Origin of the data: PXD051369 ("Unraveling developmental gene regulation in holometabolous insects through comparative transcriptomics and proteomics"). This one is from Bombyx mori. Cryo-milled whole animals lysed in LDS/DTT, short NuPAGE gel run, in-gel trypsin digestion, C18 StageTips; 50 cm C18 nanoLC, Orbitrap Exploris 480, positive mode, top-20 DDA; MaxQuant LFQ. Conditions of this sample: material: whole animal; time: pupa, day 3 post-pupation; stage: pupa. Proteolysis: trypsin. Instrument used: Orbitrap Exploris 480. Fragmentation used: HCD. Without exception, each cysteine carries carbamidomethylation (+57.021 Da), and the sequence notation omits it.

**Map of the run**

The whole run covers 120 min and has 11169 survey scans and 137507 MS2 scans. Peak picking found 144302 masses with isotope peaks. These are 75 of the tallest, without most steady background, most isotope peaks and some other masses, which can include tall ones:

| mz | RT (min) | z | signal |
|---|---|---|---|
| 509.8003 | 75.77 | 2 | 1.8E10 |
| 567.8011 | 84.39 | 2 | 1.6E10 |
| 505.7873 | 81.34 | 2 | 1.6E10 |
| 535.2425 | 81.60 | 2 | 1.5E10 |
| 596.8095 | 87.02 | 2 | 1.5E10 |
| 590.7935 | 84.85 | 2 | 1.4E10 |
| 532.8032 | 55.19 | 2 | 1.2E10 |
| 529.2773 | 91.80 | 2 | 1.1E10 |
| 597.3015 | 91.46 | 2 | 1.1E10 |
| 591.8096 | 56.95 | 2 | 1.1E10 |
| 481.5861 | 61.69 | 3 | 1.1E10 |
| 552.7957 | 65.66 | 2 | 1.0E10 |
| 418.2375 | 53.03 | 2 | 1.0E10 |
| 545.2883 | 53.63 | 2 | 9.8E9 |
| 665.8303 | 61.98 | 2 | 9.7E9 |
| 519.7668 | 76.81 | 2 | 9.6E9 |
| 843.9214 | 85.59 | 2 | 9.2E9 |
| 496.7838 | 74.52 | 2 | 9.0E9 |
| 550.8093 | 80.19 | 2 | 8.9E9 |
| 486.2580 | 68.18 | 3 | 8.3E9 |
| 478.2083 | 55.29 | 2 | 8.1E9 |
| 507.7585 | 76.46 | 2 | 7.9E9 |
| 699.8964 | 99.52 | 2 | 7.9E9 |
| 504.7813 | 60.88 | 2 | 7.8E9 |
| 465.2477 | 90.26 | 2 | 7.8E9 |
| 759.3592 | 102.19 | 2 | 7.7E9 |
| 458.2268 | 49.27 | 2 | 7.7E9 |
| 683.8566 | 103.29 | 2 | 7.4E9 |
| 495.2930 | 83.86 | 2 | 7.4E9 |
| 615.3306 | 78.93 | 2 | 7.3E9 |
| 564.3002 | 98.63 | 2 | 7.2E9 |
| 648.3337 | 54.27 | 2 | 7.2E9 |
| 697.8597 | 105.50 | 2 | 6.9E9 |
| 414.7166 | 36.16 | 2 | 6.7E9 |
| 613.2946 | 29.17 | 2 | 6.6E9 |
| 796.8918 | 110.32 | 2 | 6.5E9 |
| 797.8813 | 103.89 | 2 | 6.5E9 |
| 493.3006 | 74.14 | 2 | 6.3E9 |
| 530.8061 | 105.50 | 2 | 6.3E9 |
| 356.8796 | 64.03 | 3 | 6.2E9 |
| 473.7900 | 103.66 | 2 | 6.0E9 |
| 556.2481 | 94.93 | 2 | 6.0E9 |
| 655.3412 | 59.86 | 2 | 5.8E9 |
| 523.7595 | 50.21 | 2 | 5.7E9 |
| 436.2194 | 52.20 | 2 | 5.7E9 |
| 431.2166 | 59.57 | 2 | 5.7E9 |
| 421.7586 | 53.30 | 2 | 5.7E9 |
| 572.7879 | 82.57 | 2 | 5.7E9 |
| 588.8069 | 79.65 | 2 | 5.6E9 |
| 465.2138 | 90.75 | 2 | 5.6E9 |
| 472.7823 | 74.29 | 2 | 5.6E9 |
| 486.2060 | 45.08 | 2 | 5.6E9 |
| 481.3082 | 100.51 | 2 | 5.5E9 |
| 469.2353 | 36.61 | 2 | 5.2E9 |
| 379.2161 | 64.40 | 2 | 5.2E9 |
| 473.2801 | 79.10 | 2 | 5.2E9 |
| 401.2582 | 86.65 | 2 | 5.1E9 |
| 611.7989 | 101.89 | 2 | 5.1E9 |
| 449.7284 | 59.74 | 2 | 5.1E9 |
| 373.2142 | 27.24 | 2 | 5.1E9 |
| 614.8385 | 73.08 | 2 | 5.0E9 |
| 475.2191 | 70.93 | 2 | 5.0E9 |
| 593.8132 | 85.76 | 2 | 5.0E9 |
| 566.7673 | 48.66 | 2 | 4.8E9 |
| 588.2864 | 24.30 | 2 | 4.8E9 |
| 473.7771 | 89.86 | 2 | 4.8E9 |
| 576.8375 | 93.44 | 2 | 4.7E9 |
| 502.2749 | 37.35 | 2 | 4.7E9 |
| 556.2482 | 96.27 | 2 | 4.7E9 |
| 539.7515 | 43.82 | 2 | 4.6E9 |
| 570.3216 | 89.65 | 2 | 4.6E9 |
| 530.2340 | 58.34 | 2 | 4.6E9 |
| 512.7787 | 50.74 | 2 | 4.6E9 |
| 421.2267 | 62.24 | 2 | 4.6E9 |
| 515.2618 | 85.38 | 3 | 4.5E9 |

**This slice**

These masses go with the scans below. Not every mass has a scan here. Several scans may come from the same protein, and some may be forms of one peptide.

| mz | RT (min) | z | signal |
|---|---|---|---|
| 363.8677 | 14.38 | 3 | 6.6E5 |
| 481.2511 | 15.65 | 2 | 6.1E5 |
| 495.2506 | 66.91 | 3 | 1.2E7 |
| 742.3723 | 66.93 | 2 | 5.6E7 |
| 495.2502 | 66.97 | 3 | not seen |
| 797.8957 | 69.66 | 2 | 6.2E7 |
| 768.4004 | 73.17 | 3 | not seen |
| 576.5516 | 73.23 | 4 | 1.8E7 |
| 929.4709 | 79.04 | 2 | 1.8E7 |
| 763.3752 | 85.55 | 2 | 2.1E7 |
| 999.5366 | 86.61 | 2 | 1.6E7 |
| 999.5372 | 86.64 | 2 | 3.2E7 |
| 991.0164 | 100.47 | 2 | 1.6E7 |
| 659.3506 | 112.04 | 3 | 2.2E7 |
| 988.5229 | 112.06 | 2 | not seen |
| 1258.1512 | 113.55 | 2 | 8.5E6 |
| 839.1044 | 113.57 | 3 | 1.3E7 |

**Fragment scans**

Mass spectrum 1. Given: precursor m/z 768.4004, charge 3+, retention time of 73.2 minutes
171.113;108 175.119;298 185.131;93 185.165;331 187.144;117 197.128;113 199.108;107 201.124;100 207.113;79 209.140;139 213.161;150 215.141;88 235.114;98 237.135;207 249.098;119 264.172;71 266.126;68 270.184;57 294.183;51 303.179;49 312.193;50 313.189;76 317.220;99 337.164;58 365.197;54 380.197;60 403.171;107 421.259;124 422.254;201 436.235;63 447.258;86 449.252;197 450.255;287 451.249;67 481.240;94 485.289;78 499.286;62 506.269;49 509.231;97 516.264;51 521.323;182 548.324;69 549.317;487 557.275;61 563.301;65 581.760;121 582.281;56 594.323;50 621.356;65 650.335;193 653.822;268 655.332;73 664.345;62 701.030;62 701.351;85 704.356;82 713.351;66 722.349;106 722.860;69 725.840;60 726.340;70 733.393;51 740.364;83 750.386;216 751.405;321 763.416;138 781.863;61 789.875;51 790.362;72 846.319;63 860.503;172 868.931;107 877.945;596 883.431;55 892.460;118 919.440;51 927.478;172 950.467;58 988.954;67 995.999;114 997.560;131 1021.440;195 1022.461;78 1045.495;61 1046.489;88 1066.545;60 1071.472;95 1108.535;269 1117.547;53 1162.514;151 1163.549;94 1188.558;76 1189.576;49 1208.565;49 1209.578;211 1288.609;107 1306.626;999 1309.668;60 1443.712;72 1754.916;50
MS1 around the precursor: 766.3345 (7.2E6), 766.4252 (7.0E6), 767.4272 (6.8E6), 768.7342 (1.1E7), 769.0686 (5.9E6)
First choice: LAQHVPTLHPTSEELSIGSMR (0.99)
Protein: small monomeric GTPase (101735890, A0A8R1WN97)
Peaks accounted for: 175.119 = y1, 563.301 = y5, 650.335 = y6, 763.416 = y7, 892.460 = y8, 1108.535 = y10, 1209.578 = y11, 1306.626 = y12, 653.822 = y12^2, 1443.712 = y13, 722.349 = y13^2, 877.945 = y16^2, 995.999 = y18^2, 664.345 = y18^3, 185.131 = b2, 313.189 = b3, 450.255 = b4, 549.317 = b5, 860.503 = b8, 997.560 = b9, 499.286 = b9^2, 1288.609 = y12-H2O, 713.351 = y13-H2O^2, 868.931 = y16-H2O^2, 422.254 = a4, 521.323 = a5, 171.113 = int. IG, 187.144 = int. TL-CO, 197.128 = int. VP, 199.108 = int. PT, 201.124 = int. LS, 209.140 = int. HV-CO, 215.141 = int. TL, 237.135 = int. HV, 266.126 = int. QH, 294.183 = int. PTL-H2O, 312.193 = int. PTL, 337.164 = int. AQH, 365.197 = int. QHV, 436.235 = int. AQHV, 449.252 = int. PTLH

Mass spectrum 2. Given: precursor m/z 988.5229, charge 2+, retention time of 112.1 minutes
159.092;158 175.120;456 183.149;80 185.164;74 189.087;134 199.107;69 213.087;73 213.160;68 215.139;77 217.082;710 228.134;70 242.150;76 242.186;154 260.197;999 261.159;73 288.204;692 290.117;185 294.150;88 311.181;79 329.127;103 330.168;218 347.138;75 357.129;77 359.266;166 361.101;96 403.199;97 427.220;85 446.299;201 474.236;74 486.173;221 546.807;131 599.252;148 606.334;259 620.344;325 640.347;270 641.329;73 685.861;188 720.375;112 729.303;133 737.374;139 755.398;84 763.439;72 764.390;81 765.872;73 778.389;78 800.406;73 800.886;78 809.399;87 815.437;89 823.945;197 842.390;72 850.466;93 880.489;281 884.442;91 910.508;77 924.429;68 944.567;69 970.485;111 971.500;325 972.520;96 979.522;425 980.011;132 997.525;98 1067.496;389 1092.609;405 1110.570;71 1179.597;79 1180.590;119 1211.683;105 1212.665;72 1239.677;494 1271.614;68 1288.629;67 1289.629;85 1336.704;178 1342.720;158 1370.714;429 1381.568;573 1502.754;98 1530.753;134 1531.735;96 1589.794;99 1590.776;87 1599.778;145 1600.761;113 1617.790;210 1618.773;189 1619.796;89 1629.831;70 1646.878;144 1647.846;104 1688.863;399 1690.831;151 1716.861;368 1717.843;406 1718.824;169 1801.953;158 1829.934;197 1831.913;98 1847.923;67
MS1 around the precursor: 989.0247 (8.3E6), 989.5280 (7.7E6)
First choice: SELPGRPLELFMCSVLK (0.99)
Protein: small monomeric GTPase (101735890, A0A8R1WN97)
Peaks accounted for: 260.197 = y2, 359.266 = y3, 446.299 = y4, 606.334 = y5, 737.374 = y6, 884.442 = y7, 997.525 = y8, 1336.704 = y11, 1646.878 = y14, 823.945 = y14^2, 880.489 = y15^2, 217.082 = b2, 330.168 = b3, 427.220 = b4, 640.347 = b6, 979.522 = b9, 1092.609 = b10, 546.807 = b10^2, 1239.677 = b11, 620.344 = b11^2, 1370.714 = b12, 685.861 = b12^2, 1530.753 = b13, 765.872 = b13^2, 1617.790 = b14, 809.399 = b14^2, 1716.861 = b15, 1829.934 = b16, 242.186 = y2-H2O, 815.437 = y14-NH3^2, 720.375 = b7-NH3, 1599.778 = b14-H2O, 1600.761 = b14-NH3, 800.886 = b14-NH3^2, 189.087 = a2, 1211.683 = a11, 1342.720 = a12, 1502.754 = a13, 1589.794 = a14, 1688.863 = a15, 980.011 = prec-NH3^2, 185.164 = int. VL-CO, 213.160 = int. VL, 261.159 = int. LF, 311.181 = int. PGR, 329.127 = int. CSV-H2O, 347.138 = int. CSV

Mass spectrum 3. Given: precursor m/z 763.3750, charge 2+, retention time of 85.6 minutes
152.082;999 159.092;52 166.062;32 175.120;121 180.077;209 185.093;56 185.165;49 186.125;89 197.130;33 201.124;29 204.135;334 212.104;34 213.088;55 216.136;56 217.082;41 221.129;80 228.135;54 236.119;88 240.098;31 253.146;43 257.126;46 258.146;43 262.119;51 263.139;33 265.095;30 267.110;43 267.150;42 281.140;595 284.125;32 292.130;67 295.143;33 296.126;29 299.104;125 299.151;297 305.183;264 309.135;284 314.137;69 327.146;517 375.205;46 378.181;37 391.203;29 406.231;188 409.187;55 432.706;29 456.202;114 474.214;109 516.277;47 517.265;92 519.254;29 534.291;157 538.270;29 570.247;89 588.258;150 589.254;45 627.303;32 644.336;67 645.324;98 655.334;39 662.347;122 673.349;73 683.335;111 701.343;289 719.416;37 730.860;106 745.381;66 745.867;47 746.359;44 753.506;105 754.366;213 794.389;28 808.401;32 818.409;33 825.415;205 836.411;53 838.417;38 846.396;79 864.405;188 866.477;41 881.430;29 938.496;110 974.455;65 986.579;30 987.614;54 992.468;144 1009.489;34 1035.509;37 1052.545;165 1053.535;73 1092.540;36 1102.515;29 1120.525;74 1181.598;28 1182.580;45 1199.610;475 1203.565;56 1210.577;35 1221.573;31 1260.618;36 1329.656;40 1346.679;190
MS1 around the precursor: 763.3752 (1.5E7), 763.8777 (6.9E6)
First choice: [Acetyl]-HFFNLYQQTTGK (0.75)
Protein: small monomeric GTPase (101735890, A0A8R1WN97), if the peptide is right
Peaks accounted for: 204.135 = y2, 305.183 = y3, 406.231 = y4, 534.291 = y5, 662.347 = y6, 825.415 = y7, 938.496 = y8, 1052.545 = y9, 1199.610 = y10, 1346.679 = y11, 180.077 = b1, 327.146 = b2, 474.214 = b3, 588.258 = b4, 701.343 = b5, 864.405 = b6, 432.706 = b6^2, 992.468 = b7, 1120.525 = b8, 1221.573 = b9, 186.125 = y2-H2O, 516.277 = y5-H2O, 517.265 = y5-NH3, 644.336 = y6-H2O, 645.324 = y6-NH3, 1035.509 = y9-NH3, 1181.598 = y10-H2O, 1182.580 = y10-NH3, 1329.656 = y11-NH3, 309.135 = b2-H2O, 456.202 = b3-H2O, 570.247 = b4-H2O, 683.335 = b5-H2O, 846.396 = b6-H2O, 974.455 = b7-H2O, 1102.515 = b8-H2O, 1203.565 = b9-H2O, 152.082 = a1, 299.151 = a2, 673.349 = a5, 836.411 = a6, 754.366 = prec-H2O^2, 228.135 = int. NL, 257.126 = int. QQ, 262.119 = int. FN, 267.150 = int. FF-CO, 292.130 = int. YQ, 295.143 = int. FF, 375.205 = int. FNL, 409.187 = int. FFN, 519.254 = int. NLYQ, 538.270 = int. FNLY

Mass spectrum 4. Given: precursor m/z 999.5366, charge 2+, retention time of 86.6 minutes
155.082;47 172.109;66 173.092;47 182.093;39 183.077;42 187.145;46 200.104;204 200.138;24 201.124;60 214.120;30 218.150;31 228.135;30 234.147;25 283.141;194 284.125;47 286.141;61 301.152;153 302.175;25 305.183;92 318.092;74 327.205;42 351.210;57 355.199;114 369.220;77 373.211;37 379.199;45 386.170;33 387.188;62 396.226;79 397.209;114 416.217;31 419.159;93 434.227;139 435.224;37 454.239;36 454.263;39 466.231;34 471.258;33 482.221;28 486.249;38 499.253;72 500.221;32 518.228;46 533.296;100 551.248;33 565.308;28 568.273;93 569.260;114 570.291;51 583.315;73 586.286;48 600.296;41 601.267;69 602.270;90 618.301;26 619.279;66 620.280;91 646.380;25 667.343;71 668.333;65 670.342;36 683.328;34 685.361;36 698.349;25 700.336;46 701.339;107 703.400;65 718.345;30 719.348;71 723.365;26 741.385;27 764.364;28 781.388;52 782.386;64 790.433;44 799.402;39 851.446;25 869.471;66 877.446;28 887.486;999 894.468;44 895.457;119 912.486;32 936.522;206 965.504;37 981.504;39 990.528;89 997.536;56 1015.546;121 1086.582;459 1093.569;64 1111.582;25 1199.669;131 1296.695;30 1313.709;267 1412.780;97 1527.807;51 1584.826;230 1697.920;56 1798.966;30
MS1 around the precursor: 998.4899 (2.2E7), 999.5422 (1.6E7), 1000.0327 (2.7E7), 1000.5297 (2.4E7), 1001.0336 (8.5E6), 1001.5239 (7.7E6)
First choice: QATIGDVNIAQPSGLVESAK (0.90)
Protein: Acyl-CoA binding protein (692575, Q9NBL4)
Peaks accounted for: 218.150 = y2, 305.183 = y3, 434.227 = y4, 533.296 = y5, 646.380 = y6, 703.400 = y7, 790.433 = y8, 887.486 = y9, 1015.546 = y10, 1086.582 = y11, 1199.669 = y12, 1313.709 = y13, 1412.780 = y14, 1527.807 = y15, 1584.826 = y16, 1697.920 = y17, 1798.966 = y18, 200.104 = b2, 301.152 = b3, 471.258 = b5, 586.286 = b6, 799.402 = b8, 912.486 = b9, 1111.582 = b11, 201.124 = y2-NH3, 416.217 = y4-H2O, 869.471 = y9-H2O, 997.536 = y10-H2O, 1296.695 = y13-NH3, 182.093 = b2-H2O, 183.077 = b2-NH3, 283.141 = b3-H2O, 284.125 = b3-NH3, 396.226 = b4-H2O, 397.209 = b4-NH3, 568.273 = b6-H2O, 569.260 = b6-NH3, 667.343 = b7-H2O, 668.333 = b7-NH3, 781.388 = b8-H2O, 894.468 = b9-H2O, 895.457 = b9-NH3, 965.504 = b10-H2O, 1093.569 = b11-H2O, 172.109 = a2, 990.528 = prec-H2O^2, 155.082 = int. AT-H2O, 173.092 = int. AT, 214.120 = int. VN, 228.135 = int. NI, 286.141 = int. IGD, 327.205 = int. VNI, 355.199 = int. PSGL, 386.170 = int. GDVN, 387.188 = int. TIGD, 583.315 = int. PSGLVE

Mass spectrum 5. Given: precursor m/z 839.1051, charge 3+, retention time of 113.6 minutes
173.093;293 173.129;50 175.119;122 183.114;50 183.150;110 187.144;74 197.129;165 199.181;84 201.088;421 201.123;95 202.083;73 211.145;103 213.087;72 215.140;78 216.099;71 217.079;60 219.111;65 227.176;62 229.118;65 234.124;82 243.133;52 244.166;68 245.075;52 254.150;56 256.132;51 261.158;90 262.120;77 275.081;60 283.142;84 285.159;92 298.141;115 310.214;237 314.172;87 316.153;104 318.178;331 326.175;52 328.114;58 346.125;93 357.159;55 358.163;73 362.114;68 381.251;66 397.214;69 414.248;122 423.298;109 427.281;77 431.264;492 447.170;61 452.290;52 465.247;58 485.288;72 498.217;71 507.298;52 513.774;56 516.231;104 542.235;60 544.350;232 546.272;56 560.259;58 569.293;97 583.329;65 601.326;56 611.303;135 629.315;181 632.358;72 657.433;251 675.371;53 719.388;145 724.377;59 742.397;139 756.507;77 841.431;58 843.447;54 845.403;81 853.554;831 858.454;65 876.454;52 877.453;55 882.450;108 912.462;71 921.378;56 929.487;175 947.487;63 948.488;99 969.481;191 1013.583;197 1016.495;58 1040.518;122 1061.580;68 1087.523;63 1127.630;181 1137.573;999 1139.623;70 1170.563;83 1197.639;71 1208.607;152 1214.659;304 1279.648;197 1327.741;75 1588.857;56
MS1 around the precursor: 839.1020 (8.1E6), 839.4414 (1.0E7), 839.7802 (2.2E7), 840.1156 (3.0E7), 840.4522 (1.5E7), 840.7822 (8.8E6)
First choice: AELDSLLTDETLSNCPVLILGNK (0.99)
Protein: small monomeric GTPase (101735890, A0A8R1WN97)
Peaks accounted for: 261.158 = y2, 318.178 = y3, 431.264 = y4, 544.350 = y5, 657.433 = y6, 756.507 = y7, 853.554 = y8, 427.281 = y8^2, 1013.583 = y9, 507.298 = y9^2, 1127.630 = y10, 1214.659 = y11, 1327.741 = y12, 201.088 = b2, 314.172 = b3, 516.231 = b5, 629.315 = b6, 742.397 = b7, 843.447 = b8, 1087.523 = b10, 1197.639 = y11-NH3, 498.217 = b5-H2O, 611.303 = b6-H2O, 1170.563 = b11-H2O, 173.093 = a2, 601.326 = a6, 173.129 = int. SL-CO, 183.114 = int. SL-H2O, 187.144 = int. LT-CO, 197.129 = int. PV, 199.181 = int. LL-CO, 201.123 = int. SL, 202.083 = int. SN, 215.140 = int. LT, 227.176 = int. LL, 229.118 = int. LD, 243.133 = int. EL, 275.081 = int. NC, 285.159 = int. LGN, 298.141 = int. LDS-H2O, 310.214 = int. PVL, 316.153 = int. LDS, 328.114 = int. TDE-H2O, 346.125 = int. TDE, 357.159 = int. CPV, 358.163 = int. ELD, 362.114 = int. SNC, 423.298 = int. PVLI, 447.170 = int. TDET
Further peaks fit a co-eluting peptide: NFNGLVAAAAPLVAAPASYSFAPAAR (3+), giving 175.119 = y1, 262.120 = b2, 414.248 = y4, 485.288 = y5, 546.272 = b5, 632.358 = y6, 719.388 = y7, 858.454 = b9, 882.450 = y8, 929.487 = b10, 969.481 = y9, 1040.518 = y10, 1137.573 = y11, 1139.623 = b12, 1208.607 = y12, 1279.648 = y13, 1588.857 = y16

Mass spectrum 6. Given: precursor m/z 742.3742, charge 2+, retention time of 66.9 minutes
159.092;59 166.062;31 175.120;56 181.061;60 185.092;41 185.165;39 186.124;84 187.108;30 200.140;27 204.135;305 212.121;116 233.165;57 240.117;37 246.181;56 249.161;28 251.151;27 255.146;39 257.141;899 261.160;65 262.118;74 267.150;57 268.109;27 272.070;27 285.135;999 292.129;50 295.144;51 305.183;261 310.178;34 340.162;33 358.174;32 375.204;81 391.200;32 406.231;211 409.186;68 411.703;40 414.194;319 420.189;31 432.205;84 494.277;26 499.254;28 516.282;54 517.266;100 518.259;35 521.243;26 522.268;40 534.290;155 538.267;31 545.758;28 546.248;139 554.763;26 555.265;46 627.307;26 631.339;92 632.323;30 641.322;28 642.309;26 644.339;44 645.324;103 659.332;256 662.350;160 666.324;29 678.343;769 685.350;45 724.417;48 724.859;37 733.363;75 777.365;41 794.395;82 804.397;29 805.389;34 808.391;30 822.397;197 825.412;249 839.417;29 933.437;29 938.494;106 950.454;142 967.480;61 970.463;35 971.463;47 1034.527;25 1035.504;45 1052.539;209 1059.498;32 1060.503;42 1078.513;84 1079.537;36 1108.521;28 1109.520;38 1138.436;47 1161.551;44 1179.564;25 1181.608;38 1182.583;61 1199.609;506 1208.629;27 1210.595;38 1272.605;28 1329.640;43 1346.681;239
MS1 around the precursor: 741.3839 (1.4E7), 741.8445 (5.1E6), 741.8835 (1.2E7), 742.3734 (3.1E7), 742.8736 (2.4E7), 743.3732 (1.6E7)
First choice: HFFNLYQQTTGK (0.99)
Protein: small monomeric GTPase (101735890, A0A8R1WN97)
Peaks accounted for: 204.135 = y2, 305.183 = y3, 406.231 = y4, 534.290 = y5, 662.350 = y6, 825.412 = y7, 938.494 = y8, 1052.539 = y9, 1199.609 = y10, 1346.681 = y11, 285.135 = b2, 432.205 = b3, 546.248 = b4, 659.332 = b5, 822.397 = b6, 411.703 = b6^2, 950.454 = b7, 1078.513 = b8, 1179.564 = b9, 186.124 = y2-H2O, 187.108 = y2-NH3, 516.282 = y5-H2O, 517.266 = y5-NH3, 644.339 = y6-H2O, 645.324 = y6-NH3, 808.391 = y7-NH3, 1034.527 = y9-H2O, 518.259 = y9-NH3^2, 1181.608 = y10-H2O, 1182.583 = y10-NH3, 1329.640 = y11-NH3, 414.194 = b3-H2O, 641.322 = b5-H2O, 642.309 = b5-NH3, 933.437 = b7-NH3, 1060.503 = b8-H2O, 1161.551 = b9-H2O, 257.141 = a2, 631.339 = a5, 733.363 = prec-H2O^2, 262.118 = int. FN, 267.150 = int. FF-CO, 292.129 = int. YQ, 295.144 = int. FF, 340.162 = int. QQT-H2O, 358.174 = int. QQT, 375.204 = int. FNL, 391.200 = int. NLY, 409.186 = int. FFN, 420.189 = int. YQQ, 538.267 = int. FNLY

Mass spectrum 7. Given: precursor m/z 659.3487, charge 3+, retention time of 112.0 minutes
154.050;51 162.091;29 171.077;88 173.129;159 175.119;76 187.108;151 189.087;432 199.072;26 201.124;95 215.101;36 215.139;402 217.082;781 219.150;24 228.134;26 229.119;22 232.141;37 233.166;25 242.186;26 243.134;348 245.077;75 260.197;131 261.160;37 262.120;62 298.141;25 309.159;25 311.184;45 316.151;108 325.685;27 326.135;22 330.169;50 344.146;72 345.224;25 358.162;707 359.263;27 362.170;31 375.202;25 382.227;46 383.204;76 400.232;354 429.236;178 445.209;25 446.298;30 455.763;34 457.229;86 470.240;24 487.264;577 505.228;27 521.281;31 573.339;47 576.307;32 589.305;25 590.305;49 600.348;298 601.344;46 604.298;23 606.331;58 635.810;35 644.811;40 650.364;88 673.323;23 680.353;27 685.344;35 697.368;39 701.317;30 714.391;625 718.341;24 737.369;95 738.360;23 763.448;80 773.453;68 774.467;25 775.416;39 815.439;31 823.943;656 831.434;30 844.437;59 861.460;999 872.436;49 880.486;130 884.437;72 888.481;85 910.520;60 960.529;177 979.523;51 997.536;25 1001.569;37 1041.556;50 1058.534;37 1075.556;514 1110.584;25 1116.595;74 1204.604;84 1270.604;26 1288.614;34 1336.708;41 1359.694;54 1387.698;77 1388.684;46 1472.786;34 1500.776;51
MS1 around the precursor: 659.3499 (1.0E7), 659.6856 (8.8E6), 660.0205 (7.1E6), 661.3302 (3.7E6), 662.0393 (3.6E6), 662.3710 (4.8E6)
The same neutral mass as scan 2, at another charge and at about the same time. The peaks in common include that scan's y3, y4, y5, y6, y7, y11, y14^2 and y15^2.
First choice: SELPGRPLELFMCSVLK (0.99)
Protein: small monomeric GTPase (101735890, A0A8R1WN97)
Peaks accounted for: 260.197 = y2, 359.263 = y3, 446.298 = y4, 606.331 = y5, 737.369 = y6, 884.437 = y7, 1336.708 = y11, 775.416 = y13^2, 823.943 = y14^2, 880.486 = y15^2, 217.082 = b2, 330.169 = b3, 979.523 = b9, 242.186 = y2-H2O, 215.139 = y4-NH3^2, 589.305 = y5-NH3, 199.072 = b2-H2O, 189.087 = a2, 311.184 = int. PGR, 650.364 = int. PGRPLE

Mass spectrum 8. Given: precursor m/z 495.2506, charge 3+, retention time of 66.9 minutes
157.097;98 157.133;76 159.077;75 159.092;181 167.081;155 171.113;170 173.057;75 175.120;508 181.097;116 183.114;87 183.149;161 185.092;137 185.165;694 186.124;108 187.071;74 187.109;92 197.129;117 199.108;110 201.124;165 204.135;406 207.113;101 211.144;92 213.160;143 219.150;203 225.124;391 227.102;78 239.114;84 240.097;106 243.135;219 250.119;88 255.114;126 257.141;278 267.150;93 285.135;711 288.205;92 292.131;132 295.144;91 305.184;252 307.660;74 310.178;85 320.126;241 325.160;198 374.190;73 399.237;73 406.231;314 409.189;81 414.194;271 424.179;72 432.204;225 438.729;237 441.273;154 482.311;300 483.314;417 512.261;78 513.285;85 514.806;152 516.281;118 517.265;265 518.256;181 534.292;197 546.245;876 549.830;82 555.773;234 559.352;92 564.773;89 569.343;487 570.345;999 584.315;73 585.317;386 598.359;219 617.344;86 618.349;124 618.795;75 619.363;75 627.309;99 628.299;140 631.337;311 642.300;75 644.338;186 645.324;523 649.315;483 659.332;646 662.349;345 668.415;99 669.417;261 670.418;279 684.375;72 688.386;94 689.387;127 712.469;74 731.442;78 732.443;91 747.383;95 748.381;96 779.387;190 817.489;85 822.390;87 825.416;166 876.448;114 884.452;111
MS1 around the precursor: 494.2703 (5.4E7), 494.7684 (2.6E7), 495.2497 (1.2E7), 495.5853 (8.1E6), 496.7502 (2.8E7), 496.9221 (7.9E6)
Same neutral mass as scan 6, in a different charge state and at about the same time. Recurring here: that scan's b5, b6, y2, y3, y4, y5, y6 and y7.
First choice: HFFNLYQQTTGK (0.99)
Protein: small monomeric GTPase (101735890, A0A8R1WN97)
Peaks accounted for: 204.135 = y2, 305.184 = y3, 406.231 = y4, 534.292 = y5, 662.349 = y6, 825.416 = y7, 285.135 = b2, 432.204 = b3, 546.245 = b4, 659.332 = b5, 822.390 = b6, 186.124 = y2-H2O, 187.109 = y2-NH3, 516.281 = y5-H2O, 517.265 = y5-NH3, 644.338 = y6-H2O, 645.324 = y6-NH3, 518.256 = y9-NH3^2, 414.194 = b3-H2O, 642.300 = b5-NH3, 257.141 = a2, 631.337 = a5, 409.189 = int. FFN
Further peaks fit a co-eluting peptide: GDFVSPPLR (2+), giving 173.057 = b2, 175.120 = y1, 288.205 = y2, 320.126 = b3, 482.311 = y4, 569.343 = y5, 668.415 = y6

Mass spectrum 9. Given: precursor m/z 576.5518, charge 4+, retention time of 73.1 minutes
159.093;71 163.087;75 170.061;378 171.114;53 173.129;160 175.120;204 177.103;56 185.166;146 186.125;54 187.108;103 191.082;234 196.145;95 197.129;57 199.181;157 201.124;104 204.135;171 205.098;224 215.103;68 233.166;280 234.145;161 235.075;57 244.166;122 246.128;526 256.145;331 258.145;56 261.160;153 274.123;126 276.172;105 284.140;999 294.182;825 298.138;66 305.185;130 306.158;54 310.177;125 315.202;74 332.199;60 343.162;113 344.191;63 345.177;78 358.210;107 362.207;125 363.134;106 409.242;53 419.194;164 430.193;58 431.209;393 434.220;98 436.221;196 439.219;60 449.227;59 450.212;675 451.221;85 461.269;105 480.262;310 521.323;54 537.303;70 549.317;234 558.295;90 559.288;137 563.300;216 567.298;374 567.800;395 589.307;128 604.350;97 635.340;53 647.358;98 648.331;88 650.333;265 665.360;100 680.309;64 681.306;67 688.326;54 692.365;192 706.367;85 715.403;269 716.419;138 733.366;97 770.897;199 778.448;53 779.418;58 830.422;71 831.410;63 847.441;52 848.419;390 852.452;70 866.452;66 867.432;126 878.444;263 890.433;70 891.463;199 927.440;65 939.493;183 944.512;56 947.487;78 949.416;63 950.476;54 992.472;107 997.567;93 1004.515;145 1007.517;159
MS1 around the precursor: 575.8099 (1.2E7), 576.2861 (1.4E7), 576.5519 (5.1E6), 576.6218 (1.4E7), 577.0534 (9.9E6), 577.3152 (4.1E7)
Same neutral mass as scan 1, at another charge and at about the same time. Recurring here: that scan's b5, b9, y1, y5 and y6.
First choice: LAQHVPTLHPTSEELSIGSMR (0.90)
Protein: small monomeric GTPase (101735890, A0A8R1WN97)
Peaks accounted for: 175.120 = y1, 306.158 = y2, 450.212 = y4, 563.300 = y5, 650.333 = y6, 549.317 = b5, 997.567 = b9, 706.367 = b13^2, 770.897 = b14^2, 947.487 = b18-NH3^2, 521.323 = a5

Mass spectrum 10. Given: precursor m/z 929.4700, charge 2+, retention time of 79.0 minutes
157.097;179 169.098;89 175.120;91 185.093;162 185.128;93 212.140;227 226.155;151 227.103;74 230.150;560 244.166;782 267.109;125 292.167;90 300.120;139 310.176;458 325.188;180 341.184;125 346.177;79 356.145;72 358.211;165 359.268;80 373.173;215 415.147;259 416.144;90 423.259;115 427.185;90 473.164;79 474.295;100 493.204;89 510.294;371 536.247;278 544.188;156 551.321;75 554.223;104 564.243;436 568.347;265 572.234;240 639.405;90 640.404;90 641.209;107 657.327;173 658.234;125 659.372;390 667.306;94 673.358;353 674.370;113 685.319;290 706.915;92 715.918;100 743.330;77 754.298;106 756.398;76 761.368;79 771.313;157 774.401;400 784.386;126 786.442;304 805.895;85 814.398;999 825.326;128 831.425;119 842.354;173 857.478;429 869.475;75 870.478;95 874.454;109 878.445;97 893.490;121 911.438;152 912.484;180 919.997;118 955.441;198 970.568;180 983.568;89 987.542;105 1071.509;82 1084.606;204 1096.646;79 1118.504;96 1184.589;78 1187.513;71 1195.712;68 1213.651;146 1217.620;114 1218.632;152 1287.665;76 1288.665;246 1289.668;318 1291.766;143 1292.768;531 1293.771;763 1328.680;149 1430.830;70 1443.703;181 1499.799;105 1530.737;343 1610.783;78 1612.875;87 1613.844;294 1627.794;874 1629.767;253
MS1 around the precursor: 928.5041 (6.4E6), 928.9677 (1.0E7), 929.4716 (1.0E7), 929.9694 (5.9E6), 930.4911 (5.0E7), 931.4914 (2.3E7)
First choice: TKPSDDENLALYSLYK picked at isotope +1 (0.99)
Protein: Acyl-CoA binding protein (692575, Q9NBL4)
Peaks accounted for: 310.176 = y2, 423.259 = y3, 510.294 = y4, 673.358 = y5, 786.442 = y6, 857.478 = y7, 970.568 = y8, 1084.606 = y9, 1213.651 = y10, 1328.680 = y11, 1443.703 = y12, 1530.737 = y13, 1627.794 = y14, 814.398 = y14^2, 878.445 = y15^2, 230.150 = b2, 1071.509 = b10, 536.247 = b10^2, 1184.589 = b11, 292.167 = y2-H2O, 212.140 = b2-H2O, 300.120 = int. PSD, 415.147 = int. PSDD, 544.188 = int. PSDDE, 658.234 = int. PSDDEN

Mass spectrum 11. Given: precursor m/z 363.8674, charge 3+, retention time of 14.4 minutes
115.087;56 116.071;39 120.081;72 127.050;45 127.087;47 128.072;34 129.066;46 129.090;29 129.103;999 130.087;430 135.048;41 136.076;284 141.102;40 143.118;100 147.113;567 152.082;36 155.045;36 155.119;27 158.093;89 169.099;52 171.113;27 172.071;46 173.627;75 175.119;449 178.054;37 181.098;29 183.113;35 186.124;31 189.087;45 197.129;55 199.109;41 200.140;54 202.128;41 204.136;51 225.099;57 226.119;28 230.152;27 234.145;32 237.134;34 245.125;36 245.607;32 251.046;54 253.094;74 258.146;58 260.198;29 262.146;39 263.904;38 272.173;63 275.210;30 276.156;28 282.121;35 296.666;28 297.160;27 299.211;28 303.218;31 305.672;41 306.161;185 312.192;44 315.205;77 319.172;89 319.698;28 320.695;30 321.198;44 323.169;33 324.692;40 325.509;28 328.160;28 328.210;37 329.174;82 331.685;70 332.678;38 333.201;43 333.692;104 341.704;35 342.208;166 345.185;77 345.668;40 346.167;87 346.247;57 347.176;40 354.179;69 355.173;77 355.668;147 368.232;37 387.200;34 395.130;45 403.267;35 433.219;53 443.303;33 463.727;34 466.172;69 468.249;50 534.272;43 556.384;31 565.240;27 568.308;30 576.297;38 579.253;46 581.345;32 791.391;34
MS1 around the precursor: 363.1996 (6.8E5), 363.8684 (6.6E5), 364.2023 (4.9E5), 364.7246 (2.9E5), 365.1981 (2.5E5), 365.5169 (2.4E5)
First choice: KGISQDDAKK (0.50)
Protein: Acyl-CoA binding protein (692575, Q9NBL4), if the peptide is right
Peaks accounted for: 147.113 = y1, 275.210 = y2, 346.247 = y3, 173.627 = y3^2, 576.297 = y5, 791.391 = y7, 186.124 = b2, 299.211 = b3, 129.103 = y1-H2O, 130.087 = y1-NH3, 387.200 = y7-H2O^2, 169.099 = b2-NH3, 141.102 = b3-H2O^2, 368.232 = b4-H2O, 306.161 = b6-H2O^2, 258.146 = int. GIS

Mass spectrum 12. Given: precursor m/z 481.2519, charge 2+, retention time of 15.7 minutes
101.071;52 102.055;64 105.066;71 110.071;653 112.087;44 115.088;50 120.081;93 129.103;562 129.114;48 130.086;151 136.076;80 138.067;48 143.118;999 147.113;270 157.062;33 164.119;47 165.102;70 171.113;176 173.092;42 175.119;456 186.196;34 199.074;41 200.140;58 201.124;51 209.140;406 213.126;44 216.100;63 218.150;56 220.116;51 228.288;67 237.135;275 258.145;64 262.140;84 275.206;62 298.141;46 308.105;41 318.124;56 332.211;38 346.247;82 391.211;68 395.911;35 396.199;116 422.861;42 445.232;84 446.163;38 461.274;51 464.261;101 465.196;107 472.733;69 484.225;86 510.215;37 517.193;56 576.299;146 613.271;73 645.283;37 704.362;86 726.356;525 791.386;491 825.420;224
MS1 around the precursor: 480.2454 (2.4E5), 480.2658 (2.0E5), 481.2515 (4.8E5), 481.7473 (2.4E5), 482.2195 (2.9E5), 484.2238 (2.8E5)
First choice: GISQDDAKK (0.99)
Protein: Acyl-CoA binding protein (692575, Q9NBL4)
Peaks accounted for: 147.113 = y1, 275.206 = y2, 346.247 = y3, 461.274 = y4, 576.299 = y5, 704.362 = y6, 791.386 = y7, 396.199 = y7^2, 171.113 = b2, 258.145 = b3, 129.103 = y1-H2O, 130.086 = y1-NH3, 143.118 = a2, 472.733 = prec-NH3^2, 101.071 = imm. Q

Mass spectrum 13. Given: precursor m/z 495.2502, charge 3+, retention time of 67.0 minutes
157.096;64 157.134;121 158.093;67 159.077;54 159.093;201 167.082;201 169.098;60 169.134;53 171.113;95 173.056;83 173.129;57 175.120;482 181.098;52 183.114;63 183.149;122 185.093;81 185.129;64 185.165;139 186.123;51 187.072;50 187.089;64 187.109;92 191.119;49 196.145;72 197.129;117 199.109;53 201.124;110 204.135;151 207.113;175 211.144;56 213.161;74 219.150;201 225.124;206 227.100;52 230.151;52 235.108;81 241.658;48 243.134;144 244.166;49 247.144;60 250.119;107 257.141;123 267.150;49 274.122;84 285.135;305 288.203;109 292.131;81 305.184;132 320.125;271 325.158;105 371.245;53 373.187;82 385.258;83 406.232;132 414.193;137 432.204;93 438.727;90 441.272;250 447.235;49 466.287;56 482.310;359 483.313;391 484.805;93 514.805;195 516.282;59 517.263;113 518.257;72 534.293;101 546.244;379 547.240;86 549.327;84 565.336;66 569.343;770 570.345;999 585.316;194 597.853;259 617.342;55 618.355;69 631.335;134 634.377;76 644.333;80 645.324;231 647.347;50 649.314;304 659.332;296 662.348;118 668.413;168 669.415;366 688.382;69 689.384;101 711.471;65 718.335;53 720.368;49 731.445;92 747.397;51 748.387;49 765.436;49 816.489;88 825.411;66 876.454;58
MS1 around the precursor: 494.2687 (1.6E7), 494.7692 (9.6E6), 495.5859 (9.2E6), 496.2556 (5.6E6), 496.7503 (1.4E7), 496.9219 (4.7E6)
Same precursor as scan 8 and at about the same time. Shared peaks include that scan's b4, b5, y2, y3, y4, y5, y6 and y7.
First choice: HFFNLYQQTTGK (0.99)
Protein: small monomeric GTPase (101735890, A0A8R1WN97)
Peaks accounted for: 204.135 = y2, 305.184 = y3, 406.232 = y4, 534.293 = y5, 662.348 = y6, 825.411 = y7, 285.135 = b2, 432.204 = b3, 546.244 = b4, 659.332 = b5, 186.123 = y2-H2O, 187.109 = y2-NH3, 516.282 = y5-H2O, 517.263 = y5-NH3, 644.333 = y6-H2O, 645.324 = y6-NH3, 518.257 = y9-NH3^2, 414.193 = b3-H2O, 257.141 = a2, 631.335 = a5
Further peaks fit a co-eluting peptide: GDFVSPPLR (2+), giving 173.056 = b2, 175.120 = y1, 288.203 = y2, 320.125 = b3, 385.258 = y3, 482.310 = y4, 569.343 = y5, 668.413 = y6

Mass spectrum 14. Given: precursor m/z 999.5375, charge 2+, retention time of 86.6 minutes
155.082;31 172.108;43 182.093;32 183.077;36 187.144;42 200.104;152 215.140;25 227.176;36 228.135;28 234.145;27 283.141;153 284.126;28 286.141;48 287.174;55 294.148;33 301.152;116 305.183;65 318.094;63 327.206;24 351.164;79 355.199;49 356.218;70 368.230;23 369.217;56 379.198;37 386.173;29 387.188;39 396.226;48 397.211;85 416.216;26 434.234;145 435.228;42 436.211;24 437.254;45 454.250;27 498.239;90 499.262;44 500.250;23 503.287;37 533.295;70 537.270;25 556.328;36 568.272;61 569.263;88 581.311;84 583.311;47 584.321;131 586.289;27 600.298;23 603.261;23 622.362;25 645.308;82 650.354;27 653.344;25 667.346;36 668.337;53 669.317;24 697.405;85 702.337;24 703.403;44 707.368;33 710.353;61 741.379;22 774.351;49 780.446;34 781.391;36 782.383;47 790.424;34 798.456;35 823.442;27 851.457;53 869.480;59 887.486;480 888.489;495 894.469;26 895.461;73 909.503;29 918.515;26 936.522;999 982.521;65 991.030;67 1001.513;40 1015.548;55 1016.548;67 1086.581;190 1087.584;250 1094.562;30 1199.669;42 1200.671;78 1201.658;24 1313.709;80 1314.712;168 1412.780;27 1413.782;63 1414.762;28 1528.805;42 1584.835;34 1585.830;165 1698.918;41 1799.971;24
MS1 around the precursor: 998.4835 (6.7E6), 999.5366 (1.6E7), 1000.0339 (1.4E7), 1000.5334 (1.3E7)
The same precursor as scan 4 and at about the same time. Recurring here: scan 4's y7, y9, y10, y11, y12, y13, y14 and y16.
First choice: QATIGDVNIAQPSGLVESAK (0.90)
Protein: Acyl-CoA binding protein (692575, Q9NBL4)
Peaks accounted for: 305.183 = y3, 533.295 = y5, 703.403 = y7, 887.486 = y9, 1015.548 = y10, 1086.581 = y11, 1199.669 = y12, 1313.709 = y13, 1412.780 = y14, 1584.835 = y16, 200.104 = b2, 301.152 = b3, 586.289 = b6, 287.174 = y3-H2O, 416.216 = y4-H2O, 869.480 = y9-H2O, 182.093 = b2-H2O, 183.077 = b2-NH3, 283.141 = b3-H2O, 284.126 = b3-NH3, 396.226 = b4-H2O, 397.211 = b4-NH3, 568.272 = b6-H2O, 569.263 = b6-NH3, 667.346 = b7-H2O, 781.391 = b8-H2O, 894.469 = b9-H2O, 895.461 = b9-NH3, 1094.562 = b11-NH3, 172.108 = a2, 286.141 = int. IGD, 327.206 = int. VNI, 355.199 = int. PSGL, 387.188 = int. TIGD, 583.311 = int. PSGLVE, 888.489 = y9+i, 1016.548 = y10+i, 1087.584 = y11+i

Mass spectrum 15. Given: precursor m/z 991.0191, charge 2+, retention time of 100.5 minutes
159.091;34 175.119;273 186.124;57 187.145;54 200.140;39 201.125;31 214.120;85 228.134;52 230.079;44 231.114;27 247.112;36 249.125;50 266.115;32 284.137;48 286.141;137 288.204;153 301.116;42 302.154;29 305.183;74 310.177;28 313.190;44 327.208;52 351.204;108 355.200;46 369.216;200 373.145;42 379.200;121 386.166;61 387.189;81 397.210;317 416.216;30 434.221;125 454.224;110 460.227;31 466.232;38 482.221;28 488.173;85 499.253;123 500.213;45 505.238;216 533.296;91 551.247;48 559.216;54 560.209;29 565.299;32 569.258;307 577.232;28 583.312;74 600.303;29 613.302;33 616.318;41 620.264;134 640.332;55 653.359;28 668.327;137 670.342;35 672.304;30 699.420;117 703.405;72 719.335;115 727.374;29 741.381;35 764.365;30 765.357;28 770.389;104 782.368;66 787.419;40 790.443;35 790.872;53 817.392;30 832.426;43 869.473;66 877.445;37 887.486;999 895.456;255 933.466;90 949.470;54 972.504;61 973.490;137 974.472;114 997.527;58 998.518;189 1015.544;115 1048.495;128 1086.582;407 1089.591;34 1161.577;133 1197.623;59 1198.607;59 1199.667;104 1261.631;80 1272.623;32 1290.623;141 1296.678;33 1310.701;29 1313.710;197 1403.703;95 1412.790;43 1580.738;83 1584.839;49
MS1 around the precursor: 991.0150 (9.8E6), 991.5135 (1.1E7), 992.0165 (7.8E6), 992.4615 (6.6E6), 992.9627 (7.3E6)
Against scan 4, this peptide measures about 17.04 Da lighter. Shared peaks include scan 4's y7, y9, y10, y11, y12, y13, y14 and y16. Moved by the same mass: scan 4's b6 to 569.258, b8 to 782.368, b9 to 895.456.
First choice: [Gln->pyro-Glu]-QATIGDVNIAQPSGLVESAK (0.99)
Protein: Acyl-CoA binding protein (692575, Q9NBL4)
Peaks accounted for: 305.183 = y3, 434.221 = y4, 533.296 = y5, 703.405 = y7, 887.486 = y9, 1015.544 = y10, 1086.582 = y11, 1199.667 = y12, 1313.710 = y13, 1412.790 = y14, 1584.839 = y16, 397.210 = b4, 569.258 = b6, 668.327 = b7, 782.368 = b8, 895.456 = b9, 200.140 = y2-H2O, 201.125 = y2-NH3, 416.216 = y4-H2O, 869.473 = y9-H2O, 997.527 = y10-H2O, 998.518 = y10-NH3, 1296.678 = y13-NH3, 266.115 = b3-H2O, 379.200 = b4-H2O, 551.247 = b6-H2O, 764.365 = b8-H2O, 877.445 = b9-H2O, 949.470 = b10-NH3, 369.216 = a4, 640.332 = a7, 186.124 = int. VN-CO, 214.120 = int. VN, 228.134 = int. NI, 286.141 = int. IGD, 313.190 = int. IAQ, 355.200 = int. PSGL, 386.166 = int. GDVN, 387.189 = int. TIGD, 583.312 = int. PSGLVE

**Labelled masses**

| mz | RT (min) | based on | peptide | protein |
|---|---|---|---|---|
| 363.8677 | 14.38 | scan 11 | KGISQDDAKK (uncertain) | Acyl-CoA binding protein (Q9NBL4), if the peptide is right |
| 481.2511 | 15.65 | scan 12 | GISQDDAKK | Acyl-CoA binding protein (Q9NBL4) |
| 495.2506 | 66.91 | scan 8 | HFFNLYQQTTGK | small monomeric GTPase (A0A8R1WN97) |
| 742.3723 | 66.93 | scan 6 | HFFNLYQQTTGK | small monomeric GTPase (A0A8R1WN97) |
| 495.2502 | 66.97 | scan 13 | HFFNLYQQTTGK | small monomeric GTPase (A0A8R1WN97) |
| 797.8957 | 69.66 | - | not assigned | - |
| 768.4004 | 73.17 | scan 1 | LAQHVPTLHPTSEELSIGSMR | small monomeric GTPase (A0A8R1WN97) |
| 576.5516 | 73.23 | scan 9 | LAQHVPTLHPTSEELSIGSMR | small monomeric GTPase (A0A8R1WN97) |
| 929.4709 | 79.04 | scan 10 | TKPSDDENLALYSLYK picked at isotope +1 | Acyl-CoA binding protein (Q9NBL4) |
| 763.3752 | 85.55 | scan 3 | [Acetyl]-HFFNLYQQTTGK (uncertain) | small monomeric GTPase (A0A8R1WN97), if the peptide is right |
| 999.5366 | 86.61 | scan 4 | QATIGDVNIAQPSGLVESAK | Acyl-CoA binding protein (Q9NBL4) |
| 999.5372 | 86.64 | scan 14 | QATIGDVNIAQPSGLVESAK | Acyl-CoA binding protein (Q9NBL4) |
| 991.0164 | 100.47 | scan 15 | [Gln->pyro-Glu]-QATIGDVNIAQPSGLVESAK | Acyl-CoA binding protein (Q9NBL4) |
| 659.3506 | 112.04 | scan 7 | SELPGRPLELFMCSVLK | small monomeric GTPase (A0A8R1WN97) |
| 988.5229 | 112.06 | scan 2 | SELPGRPLELFMCSVLK | small monomeric GTPase (A0A8R1WN97) |
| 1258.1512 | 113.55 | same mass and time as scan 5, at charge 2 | AELDSLLTDETLSNCPVLILGNK | small monomeric GTPase (A0A8R1WN97) |
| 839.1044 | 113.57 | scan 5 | AELDSLLTDETLSNCPVLILGNK | small monomeric GTPase (A0A8R1WN97) |

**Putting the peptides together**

- Scans 1, 2, 5, 6, 7, 8, 9 and 13: 4 peptides of small monomeric GTPase (101735890, A0A8R1WN97). These scans cover residues 45-65, 108-130, 144-155 and 161-177 of its 193 residues. Scan 3 may belong here too.
- Scans 4, 10, 12, 14 and 15: 3 peptides of Acyl-CoA binding protein (692575, Q9NBL4). These scans cover residues 19-54 and 63-71 of its 85 residues. Scan 11 may belong here too.